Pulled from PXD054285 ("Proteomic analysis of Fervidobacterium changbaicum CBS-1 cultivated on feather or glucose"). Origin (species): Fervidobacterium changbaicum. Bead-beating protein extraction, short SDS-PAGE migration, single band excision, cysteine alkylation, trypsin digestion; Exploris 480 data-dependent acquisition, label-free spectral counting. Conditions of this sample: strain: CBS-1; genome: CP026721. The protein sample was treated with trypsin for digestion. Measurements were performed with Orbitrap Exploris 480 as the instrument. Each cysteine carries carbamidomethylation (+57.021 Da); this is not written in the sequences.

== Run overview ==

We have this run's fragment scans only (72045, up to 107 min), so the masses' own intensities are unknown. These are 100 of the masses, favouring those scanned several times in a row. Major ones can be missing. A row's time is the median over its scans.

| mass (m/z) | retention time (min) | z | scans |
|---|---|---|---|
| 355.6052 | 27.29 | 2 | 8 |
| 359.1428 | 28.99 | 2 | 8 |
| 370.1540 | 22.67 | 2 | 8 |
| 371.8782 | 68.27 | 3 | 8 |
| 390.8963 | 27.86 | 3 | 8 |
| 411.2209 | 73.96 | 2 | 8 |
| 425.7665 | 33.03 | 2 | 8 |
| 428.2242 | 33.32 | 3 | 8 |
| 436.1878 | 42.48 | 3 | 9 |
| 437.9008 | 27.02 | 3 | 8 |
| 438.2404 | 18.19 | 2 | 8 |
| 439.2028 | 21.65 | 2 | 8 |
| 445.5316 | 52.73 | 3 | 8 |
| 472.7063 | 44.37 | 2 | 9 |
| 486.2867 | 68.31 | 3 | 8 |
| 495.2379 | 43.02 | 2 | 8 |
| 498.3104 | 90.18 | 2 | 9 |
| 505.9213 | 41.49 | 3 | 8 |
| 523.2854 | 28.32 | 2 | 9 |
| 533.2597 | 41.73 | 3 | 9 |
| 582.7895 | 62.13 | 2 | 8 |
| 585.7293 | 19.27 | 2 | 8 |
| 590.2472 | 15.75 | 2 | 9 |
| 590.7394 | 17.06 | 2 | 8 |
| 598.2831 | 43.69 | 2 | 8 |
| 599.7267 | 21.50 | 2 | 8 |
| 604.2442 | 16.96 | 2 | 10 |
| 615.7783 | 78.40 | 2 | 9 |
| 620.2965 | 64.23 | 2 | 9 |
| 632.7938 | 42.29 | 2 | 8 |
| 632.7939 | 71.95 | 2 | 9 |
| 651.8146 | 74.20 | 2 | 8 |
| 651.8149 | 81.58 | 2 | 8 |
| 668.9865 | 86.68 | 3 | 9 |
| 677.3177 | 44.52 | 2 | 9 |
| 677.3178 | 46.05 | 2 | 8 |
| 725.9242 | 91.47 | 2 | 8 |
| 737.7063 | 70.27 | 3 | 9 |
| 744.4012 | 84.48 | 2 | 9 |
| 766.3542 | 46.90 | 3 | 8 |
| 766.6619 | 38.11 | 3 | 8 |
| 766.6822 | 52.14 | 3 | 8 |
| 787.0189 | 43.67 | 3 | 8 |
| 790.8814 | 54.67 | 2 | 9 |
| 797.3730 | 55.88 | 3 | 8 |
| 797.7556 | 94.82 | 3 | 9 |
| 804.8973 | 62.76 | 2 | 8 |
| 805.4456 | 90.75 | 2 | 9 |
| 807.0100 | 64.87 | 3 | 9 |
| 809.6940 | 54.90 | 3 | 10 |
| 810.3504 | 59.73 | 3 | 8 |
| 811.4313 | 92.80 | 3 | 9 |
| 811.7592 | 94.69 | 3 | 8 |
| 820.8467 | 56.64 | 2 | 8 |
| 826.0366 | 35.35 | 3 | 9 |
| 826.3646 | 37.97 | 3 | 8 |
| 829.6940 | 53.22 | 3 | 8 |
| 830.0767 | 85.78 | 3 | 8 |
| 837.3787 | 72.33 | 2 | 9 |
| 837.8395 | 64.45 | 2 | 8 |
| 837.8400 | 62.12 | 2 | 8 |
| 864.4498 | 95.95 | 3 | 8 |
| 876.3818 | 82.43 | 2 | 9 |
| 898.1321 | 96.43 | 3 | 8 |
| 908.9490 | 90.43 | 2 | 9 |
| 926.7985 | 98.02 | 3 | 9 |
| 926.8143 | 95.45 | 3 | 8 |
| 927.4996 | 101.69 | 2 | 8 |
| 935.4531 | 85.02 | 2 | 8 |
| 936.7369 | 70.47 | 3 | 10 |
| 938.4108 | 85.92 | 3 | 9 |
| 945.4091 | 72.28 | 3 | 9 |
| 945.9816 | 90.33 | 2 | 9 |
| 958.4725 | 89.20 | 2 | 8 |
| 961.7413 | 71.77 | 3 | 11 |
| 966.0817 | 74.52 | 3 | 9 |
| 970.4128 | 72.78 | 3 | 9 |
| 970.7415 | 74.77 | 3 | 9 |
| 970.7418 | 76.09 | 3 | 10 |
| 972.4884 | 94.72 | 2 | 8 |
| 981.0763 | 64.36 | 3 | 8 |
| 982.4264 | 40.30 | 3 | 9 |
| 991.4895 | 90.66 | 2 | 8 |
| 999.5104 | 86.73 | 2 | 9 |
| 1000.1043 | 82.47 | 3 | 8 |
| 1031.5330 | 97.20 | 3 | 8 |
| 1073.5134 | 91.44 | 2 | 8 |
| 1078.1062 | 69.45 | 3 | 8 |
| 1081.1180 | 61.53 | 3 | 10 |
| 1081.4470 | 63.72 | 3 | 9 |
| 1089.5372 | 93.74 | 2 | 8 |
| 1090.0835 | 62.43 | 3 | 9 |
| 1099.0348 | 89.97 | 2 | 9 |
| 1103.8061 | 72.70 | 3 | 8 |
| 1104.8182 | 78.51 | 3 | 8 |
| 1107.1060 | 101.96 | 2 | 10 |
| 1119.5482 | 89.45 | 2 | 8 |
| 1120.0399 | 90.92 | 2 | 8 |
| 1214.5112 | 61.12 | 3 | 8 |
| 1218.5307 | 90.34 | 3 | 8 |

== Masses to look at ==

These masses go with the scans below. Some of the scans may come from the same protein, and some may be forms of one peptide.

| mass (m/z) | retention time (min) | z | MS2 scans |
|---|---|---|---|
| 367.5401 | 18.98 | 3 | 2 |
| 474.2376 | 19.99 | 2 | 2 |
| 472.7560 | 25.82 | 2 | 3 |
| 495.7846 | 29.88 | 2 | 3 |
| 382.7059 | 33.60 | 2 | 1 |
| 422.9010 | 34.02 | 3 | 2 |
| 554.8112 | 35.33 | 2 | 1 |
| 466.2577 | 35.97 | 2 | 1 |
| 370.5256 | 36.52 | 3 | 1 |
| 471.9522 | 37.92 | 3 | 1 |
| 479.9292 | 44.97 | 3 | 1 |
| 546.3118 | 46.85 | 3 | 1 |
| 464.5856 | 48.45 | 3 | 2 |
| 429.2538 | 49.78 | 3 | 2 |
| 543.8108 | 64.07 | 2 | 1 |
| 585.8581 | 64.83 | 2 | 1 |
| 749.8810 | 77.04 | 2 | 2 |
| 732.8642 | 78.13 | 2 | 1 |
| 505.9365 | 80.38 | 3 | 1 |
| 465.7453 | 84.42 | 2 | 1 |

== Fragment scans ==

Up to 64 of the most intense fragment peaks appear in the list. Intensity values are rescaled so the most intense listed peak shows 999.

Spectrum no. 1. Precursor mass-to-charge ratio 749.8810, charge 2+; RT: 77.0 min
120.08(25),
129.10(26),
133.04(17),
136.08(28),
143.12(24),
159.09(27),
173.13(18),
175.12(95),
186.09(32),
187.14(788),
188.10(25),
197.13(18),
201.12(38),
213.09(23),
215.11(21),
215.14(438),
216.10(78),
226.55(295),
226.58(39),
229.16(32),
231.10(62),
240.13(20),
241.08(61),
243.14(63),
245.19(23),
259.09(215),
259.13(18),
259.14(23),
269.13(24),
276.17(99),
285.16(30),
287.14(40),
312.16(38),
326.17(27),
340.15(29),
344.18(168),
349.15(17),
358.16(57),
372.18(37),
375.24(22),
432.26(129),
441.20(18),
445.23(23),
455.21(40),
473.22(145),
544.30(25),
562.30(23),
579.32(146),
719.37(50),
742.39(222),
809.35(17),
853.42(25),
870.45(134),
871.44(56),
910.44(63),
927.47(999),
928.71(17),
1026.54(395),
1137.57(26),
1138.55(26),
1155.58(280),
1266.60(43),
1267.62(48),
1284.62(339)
Peak annotations: y1 +R 175.12, y2 +T 276.17, y3 +V 375.24, y4 +G 432.26, y5 +F 579.32, y6 +Y 742.39, y7 +Q 870.45, y8 +G 927.47, y9 +V 1026.54, y10 +E 1155.58, y11 +E 1284.62, b2 +TL 215.14, b3 +E 344.18, b4 +E 473.22, y2-NH3 259.14, y5-NH3 562.30, y7-NH3 853.42, y8-NH3 910.44, y10-H2O 1137.57, y10-NH3 1138.55, y11-H2O 1266.60, b2-H2O 197.13, b3-H2O 326.17, b4-H2O 455.21, a2 187.14, a4 445.23, internal VT-CO 173.13, internal GQ 186.09, internal VT 201.12, internal EE-CO 231.10, internal EE-H2O 241.08, internal LE 243.14, internal EE 259.09, internal VGQ 285.16, internal EEV-H2O 340.15, internal EEV 358.16, internal LEE 372.18, immonium F 120.08, immonium Y 136.08
Likeliest peptide: TLEEVGQYFGVTR, probability 0.99
From: RNA polymerase sigma factor (rpoD, A0ABX5QTD6)

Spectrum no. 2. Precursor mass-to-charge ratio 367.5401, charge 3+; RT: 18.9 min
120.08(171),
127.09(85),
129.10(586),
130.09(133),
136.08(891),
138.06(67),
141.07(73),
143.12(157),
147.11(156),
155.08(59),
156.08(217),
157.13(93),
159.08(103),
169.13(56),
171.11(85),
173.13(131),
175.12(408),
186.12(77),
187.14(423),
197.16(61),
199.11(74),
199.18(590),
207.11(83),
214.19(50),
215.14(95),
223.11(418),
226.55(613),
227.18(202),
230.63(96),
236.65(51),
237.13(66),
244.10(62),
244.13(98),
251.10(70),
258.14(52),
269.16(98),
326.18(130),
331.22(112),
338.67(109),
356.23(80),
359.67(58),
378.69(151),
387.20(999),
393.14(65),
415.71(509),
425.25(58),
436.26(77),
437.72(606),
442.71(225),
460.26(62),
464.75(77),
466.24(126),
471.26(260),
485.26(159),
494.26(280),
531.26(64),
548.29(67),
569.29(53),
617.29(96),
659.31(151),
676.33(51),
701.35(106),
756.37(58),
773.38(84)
Peak annotations: y1 +R 175.12, y2 +R 331.22, y3 +E 460.26, y3^2 230.63, y5 +SE 676.33, y5^2 338.67, y6 +P 773.38, y6^2 387.20, y7^2 +T 437.72, y8^2 +L 494.26, b2 +LL 227.18, y5-NH3 659.31, y6-NH3^2 378.69, y8-H2O^2 485.26, a2 199.18
Likeliest peptide: LLTPSEERR, probability 0.99
From: RNA polymerase sigma factor (rpoD, A0ABX5QTD6)

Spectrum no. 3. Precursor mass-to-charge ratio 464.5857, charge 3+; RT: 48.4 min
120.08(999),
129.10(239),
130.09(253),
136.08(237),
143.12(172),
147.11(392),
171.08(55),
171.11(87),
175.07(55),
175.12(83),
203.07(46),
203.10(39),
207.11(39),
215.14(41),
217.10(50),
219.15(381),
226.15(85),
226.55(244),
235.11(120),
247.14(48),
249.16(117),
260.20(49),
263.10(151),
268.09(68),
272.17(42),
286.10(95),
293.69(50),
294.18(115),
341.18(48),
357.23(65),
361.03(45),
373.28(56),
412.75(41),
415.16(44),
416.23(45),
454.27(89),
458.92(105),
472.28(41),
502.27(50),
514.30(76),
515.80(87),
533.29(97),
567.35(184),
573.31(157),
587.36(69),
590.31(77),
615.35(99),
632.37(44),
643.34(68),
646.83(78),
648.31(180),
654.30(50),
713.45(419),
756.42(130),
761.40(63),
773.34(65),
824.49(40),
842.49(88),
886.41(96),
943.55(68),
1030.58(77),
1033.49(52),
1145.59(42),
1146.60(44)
Peak annotations: y1 +K 147.11, y2 +I 260.20, y3 +L 373.28, y6 +PKD 713.45, y6^2 357.23, y7 +E 842.49, y8 +T 943.55, y8^2 472.28, y9 +S 1030.58, y9^2 515.80, y10 +D 1145.59, y10^2 573.31, y11^2 +F 646.83, b2 +VF 247.14, y1-H2O 129.10, y1-NH3 130.09, y7-H2O 824.49, y7-H2O^2 412.75, a2 219.15, internal DS-CO 175.07, internal DS 203.07, internal PK 226.15, internal FD-CO 235.11, internal FD 263.10, internal PKD 341.18, internal PKDL 454.27, internal PKDLI 567.35, immonium F 120.08, y10 isotope 1146.60
Likeliest peptide: VFDSTEPKDLIK, probability 0.99
From: RNA polymerase sigma factor (rpoD, A0ABX5QTD6)

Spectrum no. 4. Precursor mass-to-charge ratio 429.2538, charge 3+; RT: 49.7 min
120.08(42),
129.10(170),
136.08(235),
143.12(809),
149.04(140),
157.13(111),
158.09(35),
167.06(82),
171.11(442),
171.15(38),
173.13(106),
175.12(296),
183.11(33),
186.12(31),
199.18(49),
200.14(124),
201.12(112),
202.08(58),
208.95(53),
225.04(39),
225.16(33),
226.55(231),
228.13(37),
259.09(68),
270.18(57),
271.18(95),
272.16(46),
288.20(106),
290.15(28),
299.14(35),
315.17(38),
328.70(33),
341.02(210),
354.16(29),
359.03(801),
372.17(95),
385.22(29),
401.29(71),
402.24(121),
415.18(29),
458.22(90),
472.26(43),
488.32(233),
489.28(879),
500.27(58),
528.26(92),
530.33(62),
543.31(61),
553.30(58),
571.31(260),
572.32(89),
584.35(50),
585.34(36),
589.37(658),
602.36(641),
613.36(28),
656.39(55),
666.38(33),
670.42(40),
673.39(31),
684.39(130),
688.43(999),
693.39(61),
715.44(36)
Peak annotations: y1 +R 175.12, y2 +L 288.20, y3 +N 402.24, y4 +S 489.28, y5 +I 602.36, y6 +I 715.44, b2 +AK 200.14, b4 +EE 458.22, b5 +L 571.31, b6 +I 684.39, y1-NH3 158.09, y2-NH3 271.18, y3-NH3 385.22, y5-H2O 584.35, y5-NH3 585.34, b2-NH3 183.11, b5-H2O 553.30, b6-H2O 666.38, a5 543.31, a6 656.39, internal ISN 315.17, internal EEL-H2O 354.16, internal EEL 372.17, internal KEEL 500.27
Likeliest peptide: AKEELIISNLR, probability 0.99
From: RNA polymerase sigma factor (rpoD, A0ABX5QTD6)

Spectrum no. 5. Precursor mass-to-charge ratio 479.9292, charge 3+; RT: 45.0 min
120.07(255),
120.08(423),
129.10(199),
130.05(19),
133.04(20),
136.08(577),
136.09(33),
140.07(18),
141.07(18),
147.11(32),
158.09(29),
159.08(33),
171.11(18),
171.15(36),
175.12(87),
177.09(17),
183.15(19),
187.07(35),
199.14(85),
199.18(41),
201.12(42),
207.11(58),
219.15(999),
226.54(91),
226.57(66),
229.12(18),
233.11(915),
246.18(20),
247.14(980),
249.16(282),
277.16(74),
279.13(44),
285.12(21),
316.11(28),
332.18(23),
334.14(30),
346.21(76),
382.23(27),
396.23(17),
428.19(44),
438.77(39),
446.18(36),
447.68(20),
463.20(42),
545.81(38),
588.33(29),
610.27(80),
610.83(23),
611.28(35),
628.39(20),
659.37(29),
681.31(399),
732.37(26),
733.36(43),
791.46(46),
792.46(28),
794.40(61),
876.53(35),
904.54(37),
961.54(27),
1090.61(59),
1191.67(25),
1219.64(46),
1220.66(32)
Peak annotations: y1 +T 120.07, b5 628.39, b6 +Y 791.46, b6^2 396.23, b7 +I 904.54, b9 +GE 1090.61, b9^2 545.81, b10 +E 1219.64, y2-H2O 201.12, internal GEE 316.11, immonium F 120.08, immonium Y 136.08
Likeliest peptide: FKRPVYIGEEVT, probability 0.90
From: Enoyl-CoA hydratase (CBS1_00025, A0ABX5QV93)

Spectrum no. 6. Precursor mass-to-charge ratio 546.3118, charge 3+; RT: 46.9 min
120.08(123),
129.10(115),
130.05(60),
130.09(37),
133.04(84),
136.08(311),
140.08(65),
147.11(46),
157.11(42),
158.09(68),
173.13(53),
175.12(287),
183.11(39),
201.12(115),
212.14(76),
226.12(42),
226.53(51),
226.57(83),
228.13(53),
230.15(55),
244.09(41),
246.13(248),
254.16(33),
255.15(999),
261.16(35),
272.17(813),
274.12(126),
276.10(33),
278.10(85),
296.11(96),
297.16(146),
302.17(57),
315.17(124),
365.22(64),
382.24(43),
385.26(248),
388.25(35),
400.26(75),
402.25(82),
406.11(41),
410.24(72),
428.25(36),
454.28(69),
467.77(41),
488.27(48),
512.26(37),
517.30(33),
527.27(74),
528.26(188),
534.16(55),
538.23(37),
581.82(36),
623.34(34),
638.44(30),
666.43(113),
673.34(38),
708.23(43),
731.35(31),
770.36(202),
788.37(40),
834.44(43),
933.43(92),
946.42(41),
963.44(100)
Peak annotations: y1 +K 147.11, y2 +N 261.16, y7 834.44, b6 666.43, b7^2 +H 402.25, b8^2 +M 467.77, b9^2 +V 517.30, b10^2 +E 581.82, y1-H2O 129.10, y1-NH3 130.09, y9-NH3^2 527.27, b11-H2O^2 623.34, a6 638.44
Likeliest peptide: TIRVPVHMVETINK, probability 0.90
From: RNA polymerase sigma factor (rpoD, A0ABX5QTD6)

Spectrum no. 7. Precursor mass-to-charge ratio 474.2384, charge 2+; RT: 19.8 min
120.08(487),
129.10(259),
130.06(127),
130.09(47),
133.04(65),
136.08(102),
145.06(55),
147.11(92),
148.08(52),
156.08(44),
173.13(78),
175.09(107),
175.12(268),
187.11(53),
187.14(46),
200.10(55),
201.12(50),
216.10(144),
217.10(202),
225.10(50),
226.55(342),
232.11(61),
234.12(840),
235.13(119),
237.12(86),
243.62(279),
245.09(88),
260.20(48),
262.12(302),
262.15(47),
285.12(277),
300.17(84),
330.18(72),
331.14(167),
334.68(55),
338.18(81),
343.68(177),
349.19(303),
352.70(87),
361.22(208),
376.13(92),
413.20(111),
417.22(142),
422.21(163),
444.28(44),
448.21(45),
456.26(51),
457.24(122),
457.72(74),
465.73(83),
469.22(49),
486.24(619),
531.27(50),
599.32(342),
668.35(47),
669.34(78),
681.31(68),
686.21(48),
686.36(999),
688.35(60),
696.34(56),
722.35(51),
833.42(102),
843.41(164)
Peak annotations: y1 +R 175.12, y2 +S 262.15, y3 +S 349.19, y4 +H 486.24, y4^2 243.62, y5 +L 599.32, y5^2 300.17, y6 +S 686.36, y6^2 343.68, y7 +F 833.42, y7^2 417.22, b2 +NF 262.12, y6-H2O 668.35, y6-H2O^2 334.68, b2-NH3 245.09, b3-H2O 331.14, a2 234.12, precursor-NH3^2 465.73, internal SL-CO 173.13, internal SL 201.12, internal HS 225.10, internal SLH 338.18, immonium F 120.08
Likeliest peptide: NFSLHSSR, probability 0.99
From: Serine protease, ClpP class (CBS1_03340, A0ABX5QQY3)

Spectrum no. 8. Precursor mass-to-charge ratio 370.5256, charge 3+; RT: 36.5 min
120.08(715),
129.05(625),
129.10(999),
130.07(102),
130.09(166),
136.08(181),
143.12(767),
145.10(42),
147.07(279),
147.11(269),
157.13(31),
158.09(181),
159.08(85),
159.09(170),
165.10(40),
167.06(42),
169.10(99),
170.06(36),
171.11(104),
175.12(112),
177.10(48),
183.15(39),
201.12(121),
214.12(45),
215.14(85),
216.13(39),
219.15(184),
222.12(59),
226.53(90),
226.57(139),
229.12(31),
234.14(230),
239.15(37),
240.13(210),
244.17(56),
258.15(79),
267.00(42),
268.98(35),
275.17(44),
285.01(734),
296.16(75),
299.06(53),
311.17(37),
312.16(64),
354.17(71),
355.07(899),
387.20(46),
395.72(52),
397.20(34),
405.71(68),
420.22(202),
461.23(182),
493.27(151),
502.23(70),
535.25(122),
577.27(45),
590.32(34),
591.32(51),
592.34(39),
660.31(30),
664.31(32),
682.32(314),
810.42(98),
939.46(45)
Peak annotations: y1 +K 147.11, y2 +S 234.14, y3 +W 420.22, y4 +D 535.25, y5 +F 682.32, y6 +K 810.42, y6^2 405.71, y7 +E 939.46, b2 +AV 171.11, y1-H2O 129.10, y1-NH3 130.09, y2-H2O 216.13, y5-H2O 664.31, y6-NH3^2 397.20, y7-H2O^2 461.23, a2 143.12, immonium F 120.08, immonium W 159.09
Likeliest peptide: AVEKFDWSK, probability 0.99
From: RNA polymerase sigma factor (rpoD, A0ABX5QTD6)

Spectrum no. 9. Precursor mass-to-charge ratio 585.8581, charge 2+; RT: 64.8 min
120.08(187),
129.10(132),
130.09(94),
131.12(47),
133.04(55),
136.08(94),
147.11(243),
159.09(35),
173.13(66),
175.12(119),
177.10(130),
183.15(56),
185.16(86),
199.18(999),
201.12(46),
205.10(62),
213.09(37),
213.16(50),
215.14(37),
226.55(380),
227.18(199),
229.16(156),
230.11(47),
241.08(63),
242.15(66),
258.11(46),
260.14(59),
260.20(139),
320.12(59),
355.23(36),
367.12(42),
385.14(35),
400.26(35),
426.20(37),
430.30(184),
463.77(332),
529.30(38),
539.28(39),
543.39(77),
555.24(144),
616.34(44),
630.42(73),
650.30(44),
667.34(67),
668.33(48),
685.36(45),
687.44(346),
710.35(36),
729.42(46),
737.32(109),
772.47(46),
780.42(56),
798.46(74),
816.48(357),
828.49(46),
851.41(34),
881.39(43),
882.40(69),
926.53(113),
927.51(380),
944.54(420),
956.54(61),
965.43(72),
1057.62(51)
Peak annotations: y1 +K 147.11, y2 +I 260.20, y4 +GL 430.30, y5 +L 543.39, y6 +S 630.42, y7 +G 687.44, y8 +E 816.48, y9 +Q 944.54, y10 +I 1057.62, b2 +LI 227.18, b3 +Q 355.23, y1-H2O 129.10, y1-NH3 130.09, y9-H2O 926.53, y9-NH3 927.51, y9-H2O^2 463.77, b8-H2O 780.42, a2 199.18, internal SL-CO 173.13, internal SL 201.12, internal QE-CO 230.11, internal IQ 242.15, internal QE 258.11
Likeliest peptide: LIQEGSLGLIK, probability 0.99
From: RNA polymerase sigma factor (rpoD, A0ABX5QTD6)

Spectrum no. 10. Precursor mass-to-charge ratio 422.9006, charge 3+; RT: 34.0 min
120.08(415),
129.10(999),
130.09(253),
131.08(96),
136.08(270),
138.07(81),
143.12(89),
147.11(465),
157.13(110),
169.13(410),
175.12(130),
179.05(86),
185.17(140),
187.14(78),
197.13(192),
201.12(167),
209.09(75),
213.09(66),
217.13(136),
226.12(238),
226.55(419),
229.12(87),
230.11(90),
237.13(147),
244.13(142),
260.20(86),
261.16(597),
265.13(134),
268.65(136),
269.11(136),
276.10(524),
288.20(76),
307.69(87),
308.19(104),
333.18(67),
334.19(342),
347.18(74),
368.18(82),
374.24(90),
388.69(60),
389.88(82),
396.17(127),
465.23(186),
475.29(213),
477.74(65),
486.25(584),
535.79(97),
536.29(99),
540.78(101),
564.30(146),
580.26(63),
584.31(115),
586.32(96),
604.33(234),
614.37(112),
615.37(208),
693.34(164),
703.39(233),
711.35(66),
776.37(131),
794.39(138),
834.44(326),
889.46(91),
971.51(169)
Relative to scan 6, the neutral mass is about 370.23 Da lighter. Recurring here: scan 6's y1, y2 and y7. Shifted by that mass, divided by the ion's charge: that scan's b7^2 to 217.13 (b4^2 here).
Peak annotations: y1 +K 147.11, y2 +N 261.16, y2^2 131.08, y3 +I 374.24, y4 +T 475.29, y5 +E 604.33, y6 +V 703.39, y7 +M 834.44, y8 +H 971.51, y8^2 486.25, y9^2 +V 535.79, y10^2 +P 584.31, y10^3 389.88, b2 +VP 197.13, b4^2 +VH 217.13, b5 +M 564.30, y1-H2O 129.10, y1-NH3 130.09, y2-NH3 244.13, y5-H2O 586.32, y8-NH3^2 477.74, a2 169.13, internal PVH 334.19, internal VHM 368.18, internal PVHM 465.23, internal PVHMVE 693.34, y9^2 isotope 536.29
Likeliest peptide: VPVHMVETINK, probability 0.99
From: RNA polymerase sigma factor (rpoD, A0ABX5QTD6)

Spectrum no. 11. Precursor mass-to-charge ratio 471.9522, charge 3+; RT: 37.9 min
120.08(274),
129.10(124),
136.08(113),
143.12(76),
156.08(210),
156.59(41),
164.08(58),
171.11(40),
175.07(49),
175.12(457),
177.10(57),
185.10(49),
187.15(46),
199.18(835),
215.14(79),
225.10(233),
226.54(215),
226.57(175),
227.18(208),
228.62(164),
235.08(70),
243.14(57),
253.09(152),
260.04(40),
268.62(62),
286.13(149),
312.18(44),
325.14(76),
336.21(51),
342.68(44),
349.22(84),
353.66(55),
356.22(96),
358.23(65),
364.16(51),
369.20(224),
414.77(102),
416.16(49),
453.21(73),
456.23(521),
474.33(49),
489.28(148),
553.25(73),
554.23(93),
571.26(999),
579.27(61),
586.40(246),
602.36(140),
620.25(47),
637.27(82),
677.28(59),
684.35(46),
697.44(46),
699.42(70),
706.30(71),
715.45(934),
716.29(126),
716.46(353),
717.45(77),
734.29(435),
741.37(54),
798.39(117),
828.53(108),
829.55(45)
Relative to scan 4, the neutral mass is about 128.10 Da heavier. The peaks in common include scan 4's y1, y4, y5 and y6. Shifted by that mass: scan 4's b5 to 699.42 (b6 here).
Peak annotations: y1 +R 175.12, y4 +SNL 489.28, y5 +I 602.36, y6 +I 715.45, y6^2 358.23, y7 +L 828.53, y7^2 414.77, b6 699.42, y6-H2O 697.44, y6-H2O^2 349.22, internal ELI 356.22
Likeliest peptide: KAKEELIISNLR, probability 0.90
From: RNA polymerase sigma factor (rpoD, A0ABX5QTD6)

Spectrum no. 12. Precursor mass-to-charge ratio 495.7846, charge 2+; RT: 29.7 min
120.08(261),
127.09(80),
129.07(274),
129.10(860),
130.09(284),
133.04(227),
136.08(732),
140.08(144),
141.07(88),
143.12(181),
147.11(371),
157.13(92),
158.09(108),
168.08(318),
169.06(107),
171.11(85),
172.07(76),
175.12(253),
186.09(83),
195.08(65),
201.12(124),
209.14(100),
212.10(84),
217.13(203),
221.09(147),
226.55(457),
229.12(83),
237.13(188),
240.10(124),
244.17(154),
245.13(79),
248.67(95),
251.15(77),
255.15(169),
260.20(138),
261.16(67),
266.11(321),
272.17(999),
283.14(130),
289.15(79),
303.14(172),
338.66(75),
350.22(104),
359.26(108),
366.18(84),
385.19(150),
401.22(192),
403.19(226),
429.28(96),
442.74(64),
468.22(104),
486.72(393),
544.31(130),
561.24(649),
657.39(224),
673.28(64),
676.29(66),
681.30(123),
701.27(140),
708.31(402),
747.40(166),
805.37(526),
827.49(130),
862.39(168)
Peak annotations: y1 +K 147.11, y2 +P 244.17, y4 +GK 429.28, y5 +D 544.31, y6 +L 657.39, y8 +GI 827.49, b2 +YG 221.09, b7 747.40, y1-H2O 129.10, y1-NH3 130.09, immonium Y 136.08
Likeliest peptide: YGILDGKPK, probability 0.99
From: RNA polymerase sigma factor (rpoD, A0ABX5QTD6)

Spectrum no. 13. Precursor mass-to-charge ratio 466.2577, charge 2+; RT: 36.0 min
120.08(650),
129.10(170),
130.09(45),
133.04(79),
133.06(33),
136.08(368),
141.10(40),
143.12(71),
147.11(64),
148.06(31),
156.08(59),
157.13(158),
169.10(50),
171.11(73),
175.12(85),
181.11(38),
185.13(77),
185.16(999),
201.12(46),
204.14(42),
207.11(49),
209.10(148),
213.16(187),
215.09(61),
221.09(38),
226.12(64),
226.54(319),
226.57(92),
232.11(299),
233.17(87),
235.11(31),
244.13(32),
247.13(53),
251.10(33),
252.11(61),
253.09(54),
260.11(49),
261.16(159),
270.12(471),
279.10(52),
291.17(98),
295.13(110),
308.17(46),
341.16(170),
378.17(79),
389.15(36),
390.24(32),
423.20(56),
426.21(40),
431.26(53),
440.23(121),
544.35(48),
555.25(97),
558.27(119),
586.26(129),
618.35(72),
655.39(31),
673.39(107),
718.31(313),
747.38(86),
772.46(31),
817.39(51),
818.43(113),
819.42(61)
Peak annotations: y1 +K 147.11, y2 +G 204.14, y3 +S 291.17, y4 +V 390.24, y6 +DL 618.35, y7 +E 747.38, y8 +A 818.43, b2 +LA 185.13, y1-H2O 129.10, y1-NH3 130.09, a2 157.13
Likeliest peptide: LAEDLVSGK, probability 0.90
From: Serine protease, ClpP class (CBS1_03340, A0ABX5QQY3)

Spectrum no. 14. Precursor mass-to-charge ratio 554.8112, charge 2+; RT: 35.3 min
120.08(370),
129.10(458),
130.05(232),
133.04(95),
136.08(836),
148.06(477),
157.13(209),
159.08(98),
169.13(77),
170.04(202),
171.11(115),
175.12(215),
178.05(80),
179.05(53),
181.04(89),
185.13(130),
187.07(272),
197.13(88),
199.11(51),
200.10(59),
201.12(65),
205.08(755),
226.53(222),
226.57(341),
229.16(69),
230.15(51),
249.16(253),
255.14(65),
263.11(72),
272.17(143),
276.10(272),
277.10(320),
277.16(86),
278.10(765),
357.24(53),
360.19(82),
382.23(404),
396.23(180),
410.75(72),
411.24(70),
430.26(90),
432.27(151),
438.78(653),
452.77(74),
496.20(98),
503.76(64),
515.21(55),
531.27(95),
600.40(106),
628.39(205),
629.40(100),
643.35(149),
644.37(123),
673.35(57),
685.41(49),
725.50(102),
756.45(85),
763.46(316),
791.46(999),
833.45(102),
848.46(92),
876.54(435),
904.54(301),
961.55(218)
Against scan 5, this peptide measures about 329.16 Da lighter. Shared peaks include scan 5's b5, b6, b6^2 and b7.
Peak annotations: y1 +E 148.06, y2 +G 205.08, y7 833.45, b3 +FKR 432.27, b5 +PV 628.39, b6 +Y 791.46, b6^2 396.23, b7 +I 904.54, b7^2 452.77, b8 +G 961.55, y1-H2O 130.05, y2-H2O 187.07, a5 600.40, a6 763.46, a7 876.54, internal PVY 360.19, immonium F 120.08, immonium Y 136.08
Likeliest peptide: FKRPVYIGE, probability 0.99
From: Enoyl-CoA hydratase (CBS1_00025, A0ABX5QV93)

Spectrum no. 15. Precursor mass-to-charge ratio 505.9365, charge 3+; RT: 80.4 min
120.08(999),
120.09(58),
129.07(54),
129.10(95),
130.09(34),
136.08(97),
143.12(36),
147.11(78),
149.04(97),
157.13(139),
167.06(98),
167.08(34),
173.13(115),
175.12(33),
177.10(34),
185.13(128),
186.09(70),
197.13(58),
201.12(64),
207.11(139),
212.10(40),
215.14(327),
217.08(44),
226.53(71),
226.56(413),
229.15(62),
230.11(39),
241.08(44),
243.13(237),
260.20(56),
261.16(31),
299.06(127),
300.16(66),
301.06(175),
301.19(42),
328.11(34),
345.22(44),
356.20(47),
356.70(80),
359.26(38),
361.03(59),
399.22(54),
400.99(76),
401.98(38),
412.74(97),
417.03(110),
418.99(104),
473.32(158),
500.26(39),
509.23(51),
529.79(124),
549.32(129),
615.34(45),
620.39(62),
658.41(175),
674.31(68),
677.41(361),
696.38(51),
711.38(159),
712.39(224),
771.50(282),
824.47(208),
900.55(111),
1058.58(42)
Peak annotations: y1 +K 147.11, y4 +GIR 473.32, y5 +F 620.39, y6 +G 677.41, y7 +F 824.47, y7^2 412.74, y9 +SF 1058.58, y9^2 529.79, y1-H2O 129.10, y1-NH3 130.09, b2-NH3 241.08, b3-NH3 328.11, b6-H2O 674.31, a2 230.11, precursor-NH3^3 500.26, immonium F 120.08
Likeliest peptide: QESLSFFGFGIRK, probability 0.98
From: Serine protease, ClpP class (CBS1_03340, A0ABX5QQY3)

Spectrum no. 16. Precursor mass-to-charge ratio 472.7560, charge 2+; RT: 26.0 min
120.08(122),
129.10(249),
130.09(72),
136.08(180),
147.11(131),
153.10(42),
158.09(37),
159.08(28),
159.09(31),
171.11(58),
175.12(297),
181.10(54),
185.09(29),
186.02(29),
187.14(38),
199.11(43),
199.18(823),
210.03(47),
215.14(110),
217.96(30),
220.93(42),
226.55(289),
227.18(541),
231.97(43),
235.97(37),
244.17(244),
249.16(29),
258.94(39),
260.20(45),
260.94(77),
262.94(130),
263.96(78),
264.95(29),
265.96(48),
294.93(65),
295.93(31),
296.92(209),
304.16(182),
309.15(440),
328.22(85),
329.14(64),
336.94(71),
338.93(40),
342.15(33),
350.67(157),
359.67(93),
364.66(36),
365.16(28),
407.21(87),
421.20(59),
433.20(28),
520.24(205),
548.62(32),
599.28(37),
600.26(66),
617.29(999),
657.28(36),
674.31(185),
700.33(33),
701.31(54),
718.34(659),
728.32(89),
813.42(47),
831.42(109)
Against scan 2, the neutral mass is about 156.10 Da lighter. The peaks in common include that scan's b2 and y1. Moved by the same mass, divided by the ion's charge: scan 2's y3 to 304.16 (y2 here), y5 to 520.24 (y4 here), y6 to 617.29 (y5 here), y6^2 to 309.15 (y5^2 here), y7^2 to 359.67 (y6^2 here).
Peak annotations: y1 +R 175.12, y2 +E 304.16, y3 +E 433.20, y4 +S 520.24, y5 +P 617.29, y5^2 309.15, y6 +T 718.34, y6^2 359.67, y7 +L 831.42, b2 +LL 227.18, b3 +T 328.22, y1-NH3 158.09, y5-H2O 599.28, y5-NH3 600.26, y6-H2O 700.33, y6-NH3 701.31, y6-H2O^2 350.67, y7-H2O 813.42, y7-H2O^2 407.21, a2 199.18, internal TP-CO 171.11, internal TP-H2O 181.10, internal PS 185.09, internal LT-CO 187.14, internal TP 199.11, internal LT 215.14
Likeliest peptide: LLTPSEER, probability 0.99
From: RNA polymerase sigma factor (rpoD, A0ABX5QTD6)

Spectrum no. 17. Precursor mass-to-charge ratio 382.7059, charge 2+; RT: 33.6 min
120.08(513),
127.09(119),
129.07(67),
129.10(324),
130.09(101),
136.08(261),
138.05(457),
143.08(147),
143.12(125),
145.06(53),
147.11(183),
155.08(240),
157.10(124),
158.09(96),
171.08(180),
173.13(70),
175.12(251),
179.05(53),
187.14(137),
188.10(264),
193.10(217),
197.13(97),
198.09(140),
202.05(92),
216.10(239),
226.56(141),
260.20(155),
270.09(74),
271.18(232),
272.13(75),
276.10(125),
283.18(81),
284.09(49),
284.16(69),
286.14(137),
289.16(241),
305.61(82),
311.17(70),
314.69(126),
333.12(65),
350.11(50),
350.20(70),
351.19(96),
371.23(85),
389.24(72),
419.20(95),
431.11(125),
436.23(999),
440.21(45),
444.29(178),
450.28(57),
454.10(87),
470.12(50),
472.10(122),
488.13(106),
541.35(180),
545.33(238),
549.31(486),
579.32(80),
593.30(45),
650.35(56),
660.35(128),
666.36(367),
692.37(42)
Peak annotations: y1 +R 175.12, y3 +GG 289.16, y4 +F 436.23, y5 +I 549.31, y6 +T 650.35, b2 +NT 216.10, y1-NH3 158.09, y3-NH3 272.13, y4-NH3 419.20, b2-H2O 198.09, b3-H2O 311.17, a2 188.10, immonium F 120.08
Likeliest peptide: NTIFGGR, probability 0.99
From: Enoyl-CoA hydratase (CBS1_00025, A0ABX5QV93)

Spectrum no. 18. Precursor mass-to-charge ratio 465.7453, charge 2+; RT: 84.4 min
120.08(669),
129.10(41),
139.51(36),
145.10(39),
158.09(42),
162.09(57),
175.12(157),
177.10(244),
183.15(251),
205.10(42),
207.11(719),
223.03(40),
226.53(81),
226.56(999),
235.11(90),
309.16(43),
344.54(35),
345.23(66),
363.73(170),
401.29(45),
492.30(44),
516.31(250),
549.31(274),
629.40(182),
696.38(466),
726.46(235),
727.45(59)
Peak annotations: y1 +R 175.12, y3 +GI 345.23, y4 +F 492.30, y5 +G 549.31, y6 +F 696.38, b2 +SF 235.11, y1-NH3 158.09, a2 207.11, internal FG-CO 177.10, internal FG 205.10, immonium F 120.08
Likeliest peptide: SFFGFGIR, probability 0.99
From: Serine protease, ClpP class (CBS1_03340, A0ABX5QQY3)

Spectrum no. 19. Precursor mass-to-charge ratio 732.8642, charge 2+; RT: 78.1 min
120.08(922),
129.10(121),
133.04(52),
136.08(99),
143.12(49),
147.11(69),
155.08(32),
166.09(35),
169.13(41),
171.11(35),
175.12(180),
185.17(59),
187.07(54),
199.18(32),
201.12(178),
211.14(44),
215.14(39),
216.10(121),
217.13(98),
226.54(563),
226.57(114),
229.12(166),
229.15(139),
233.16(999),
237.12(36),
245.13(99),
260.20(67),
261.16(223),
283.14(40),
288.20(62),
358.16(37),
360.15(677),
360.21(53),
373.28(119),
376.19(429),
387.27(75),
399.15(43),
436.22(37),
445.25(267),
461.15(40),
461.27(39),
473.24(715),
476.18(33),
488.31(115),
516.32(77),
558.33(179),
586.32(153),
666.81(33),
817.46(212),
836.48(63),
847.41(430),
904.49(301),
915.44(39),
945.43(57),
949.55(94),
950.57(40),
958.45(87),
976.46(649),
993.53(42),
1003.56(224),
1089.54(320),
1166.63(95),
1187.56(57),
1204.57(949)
Peak annotations: y1 +R 175.12, y2 +L 288.20, y3 +V 387.27, y4 +E 516.32, y7 +DSE 847.41, y8 +E 976.46, y9 +I 1089.54, y10 +D 1204.57, b2 +FI 261.16, b3 +D 376.19, y8-H2O 958.45, a2 233.16, internal ID-CO 201.12, internal ID 229.12, internal DIE 358.16, internal EDSE 461.15, immonium F 120.08
Likeliest peptide: FIDIEDSEEVLR, probability 0.99
From: Serine protease, ClpP class (CBS1_03340, A0ABX5QQY3)

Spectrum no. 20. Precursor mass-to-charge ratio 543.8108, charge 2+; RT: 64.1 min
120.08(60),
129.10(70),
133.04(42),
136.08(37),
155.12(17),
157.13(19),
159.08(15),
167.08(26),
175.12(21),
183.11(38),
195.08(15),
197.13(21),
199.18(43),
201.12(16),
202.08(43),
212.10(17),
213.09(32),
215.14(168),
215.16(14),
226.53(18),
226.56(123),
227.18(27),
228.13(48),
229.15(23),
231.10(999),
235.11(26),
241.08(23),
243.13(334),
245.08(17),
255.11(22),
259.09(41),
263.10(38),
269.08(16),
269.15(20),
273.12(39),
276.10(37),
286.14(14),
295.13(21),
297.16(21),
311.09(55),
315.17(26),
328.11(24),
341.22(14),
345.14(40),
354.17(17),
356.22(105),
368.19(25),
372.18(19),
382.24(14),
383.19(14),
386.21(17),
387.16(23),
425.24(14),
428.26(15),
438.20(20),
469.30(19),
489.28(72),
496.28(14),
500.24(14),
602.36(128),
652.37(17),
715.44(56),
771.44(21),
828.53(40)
Compared with scan 4, the neutral mass is about 199.13 Da lighter. The peaks in common include scan 4's y1, y4, y5 and y6. Shifted by that mass: that scan's b4 to 259.09 (b2 here), b5 to 372.18 (b3 here).
Peak annotations: y1 +R 175.12, y4 +SNL 489.28, y5 +I 602.36, y6 +I 715.44, y7 +L 828.53, b2 +EE 259.09, b3 +L 372.18, b2-H2O 241.08, b3-H2O 354.17, a2 231.10, internal IS-H2O 183.11, internal LI-CO 199.18, internal IS 201.12, internal SN 202.08, internal EL-CO 215.14, internal LI 227.18, internal NL 228.13, internal EL 243.13, internal ISN-H2O 297.16, internal ISN 315.17, internal ELI 356.22, internal ELII 469.30
Likeliest peptide: EELIISNLR, probability 0.80 or another sequence or form, probability 0.20
From: RNA polymerase sigma factor (rpoD, A0ABX5QTD6), if the peptide is right

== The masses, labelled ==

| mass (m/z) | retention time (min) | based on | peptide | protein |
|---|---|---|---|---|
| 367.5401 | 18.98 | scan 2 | LLTPSEERR | rpoD |
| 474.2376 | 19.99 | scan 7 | NFSLHSSR | Serine protease, ClpP class (A0ABX5QQY3) |
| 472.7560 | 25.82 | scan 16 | LLTPSEER | rpoD |
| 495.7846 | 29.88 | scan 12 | YGILDGKPK | rpoD |
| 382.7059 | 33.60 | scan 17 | NTIFGGR | Enoyl-CoA hydratase (A0ABX5QV93) |
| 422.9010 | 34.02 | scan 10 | VPVHMVETINK | rpoD |
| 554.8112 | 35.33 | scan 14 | FKRPVYIGE | Enoyl-CoA hydratase (A0ABX5QV93) |
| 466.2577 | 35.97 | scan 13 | LAEDLVSGK | Serine protease, ClpP class (A0ABX5QQY3) |
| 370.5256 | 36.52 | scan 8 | AVEKFDWSK | rpoD |
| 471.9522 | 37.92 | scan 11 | KAKEELIISNLR | rpoD |
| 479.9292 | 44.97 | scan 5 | FKRPVYIGEEVT | Enoyl-CoA hydratase (A0ABX5QV93) |
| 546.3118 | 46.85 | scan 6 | TIRVPVHMVETINK | rpoD |
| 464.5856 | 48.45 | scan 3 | VFDSTEPKDLIK | rpoD |
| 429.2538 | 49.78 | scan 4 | AKEELIISNLR | rpoD |
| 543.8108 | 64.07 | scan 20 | EELIISNLR (uncertain) | rpoD, if the peptide is right |
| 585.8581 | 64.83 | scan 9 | LIQEGSLGLIK | rpoD |
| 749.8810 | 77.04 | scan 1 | TLEEVGQYFGVTR | rpoD |
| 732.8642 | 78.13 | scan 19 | FIDIEDSEEVLR | Serine protease, ClpP class (A0ABX5QQY3) |
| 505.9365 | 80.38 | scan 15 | QESLSFFGFGIRK | Serine protease, ClpP class (A0ABX5QQY3) |
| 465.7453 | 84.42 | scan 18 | SFFGFGIR | Serine protease, ClpP class (A0ABX5QQY3) |

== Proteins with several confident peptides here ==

- Scans 1, 2, 3, 4, 6, 8, 9, 10, 11, 12 and 16: 11 peptides of RNA polymerase sigma factor (rpoD, A0ABX5QTD6). These scans cover residues 87-98, 109-117, 128-139, 158-177, 203-216 and 317-338 of its 371 residues. Scan 20 may belong here too.
- Scans 5, 14 and 17: 3 peptides of Enoyl-CoA hydratase (CBS1_00025, A0ABX5QV93). These scans cover residues 45-51 and 84-95 of its 133 residues.
- Scans 7, 13, 15, 18 and 19: 5 peptides of Serine protease, ClpP class (CBS1_03340, A0ABX5QQY3). These scans cover residues 27-34, 56-80 and 213-221 of its 275 residues.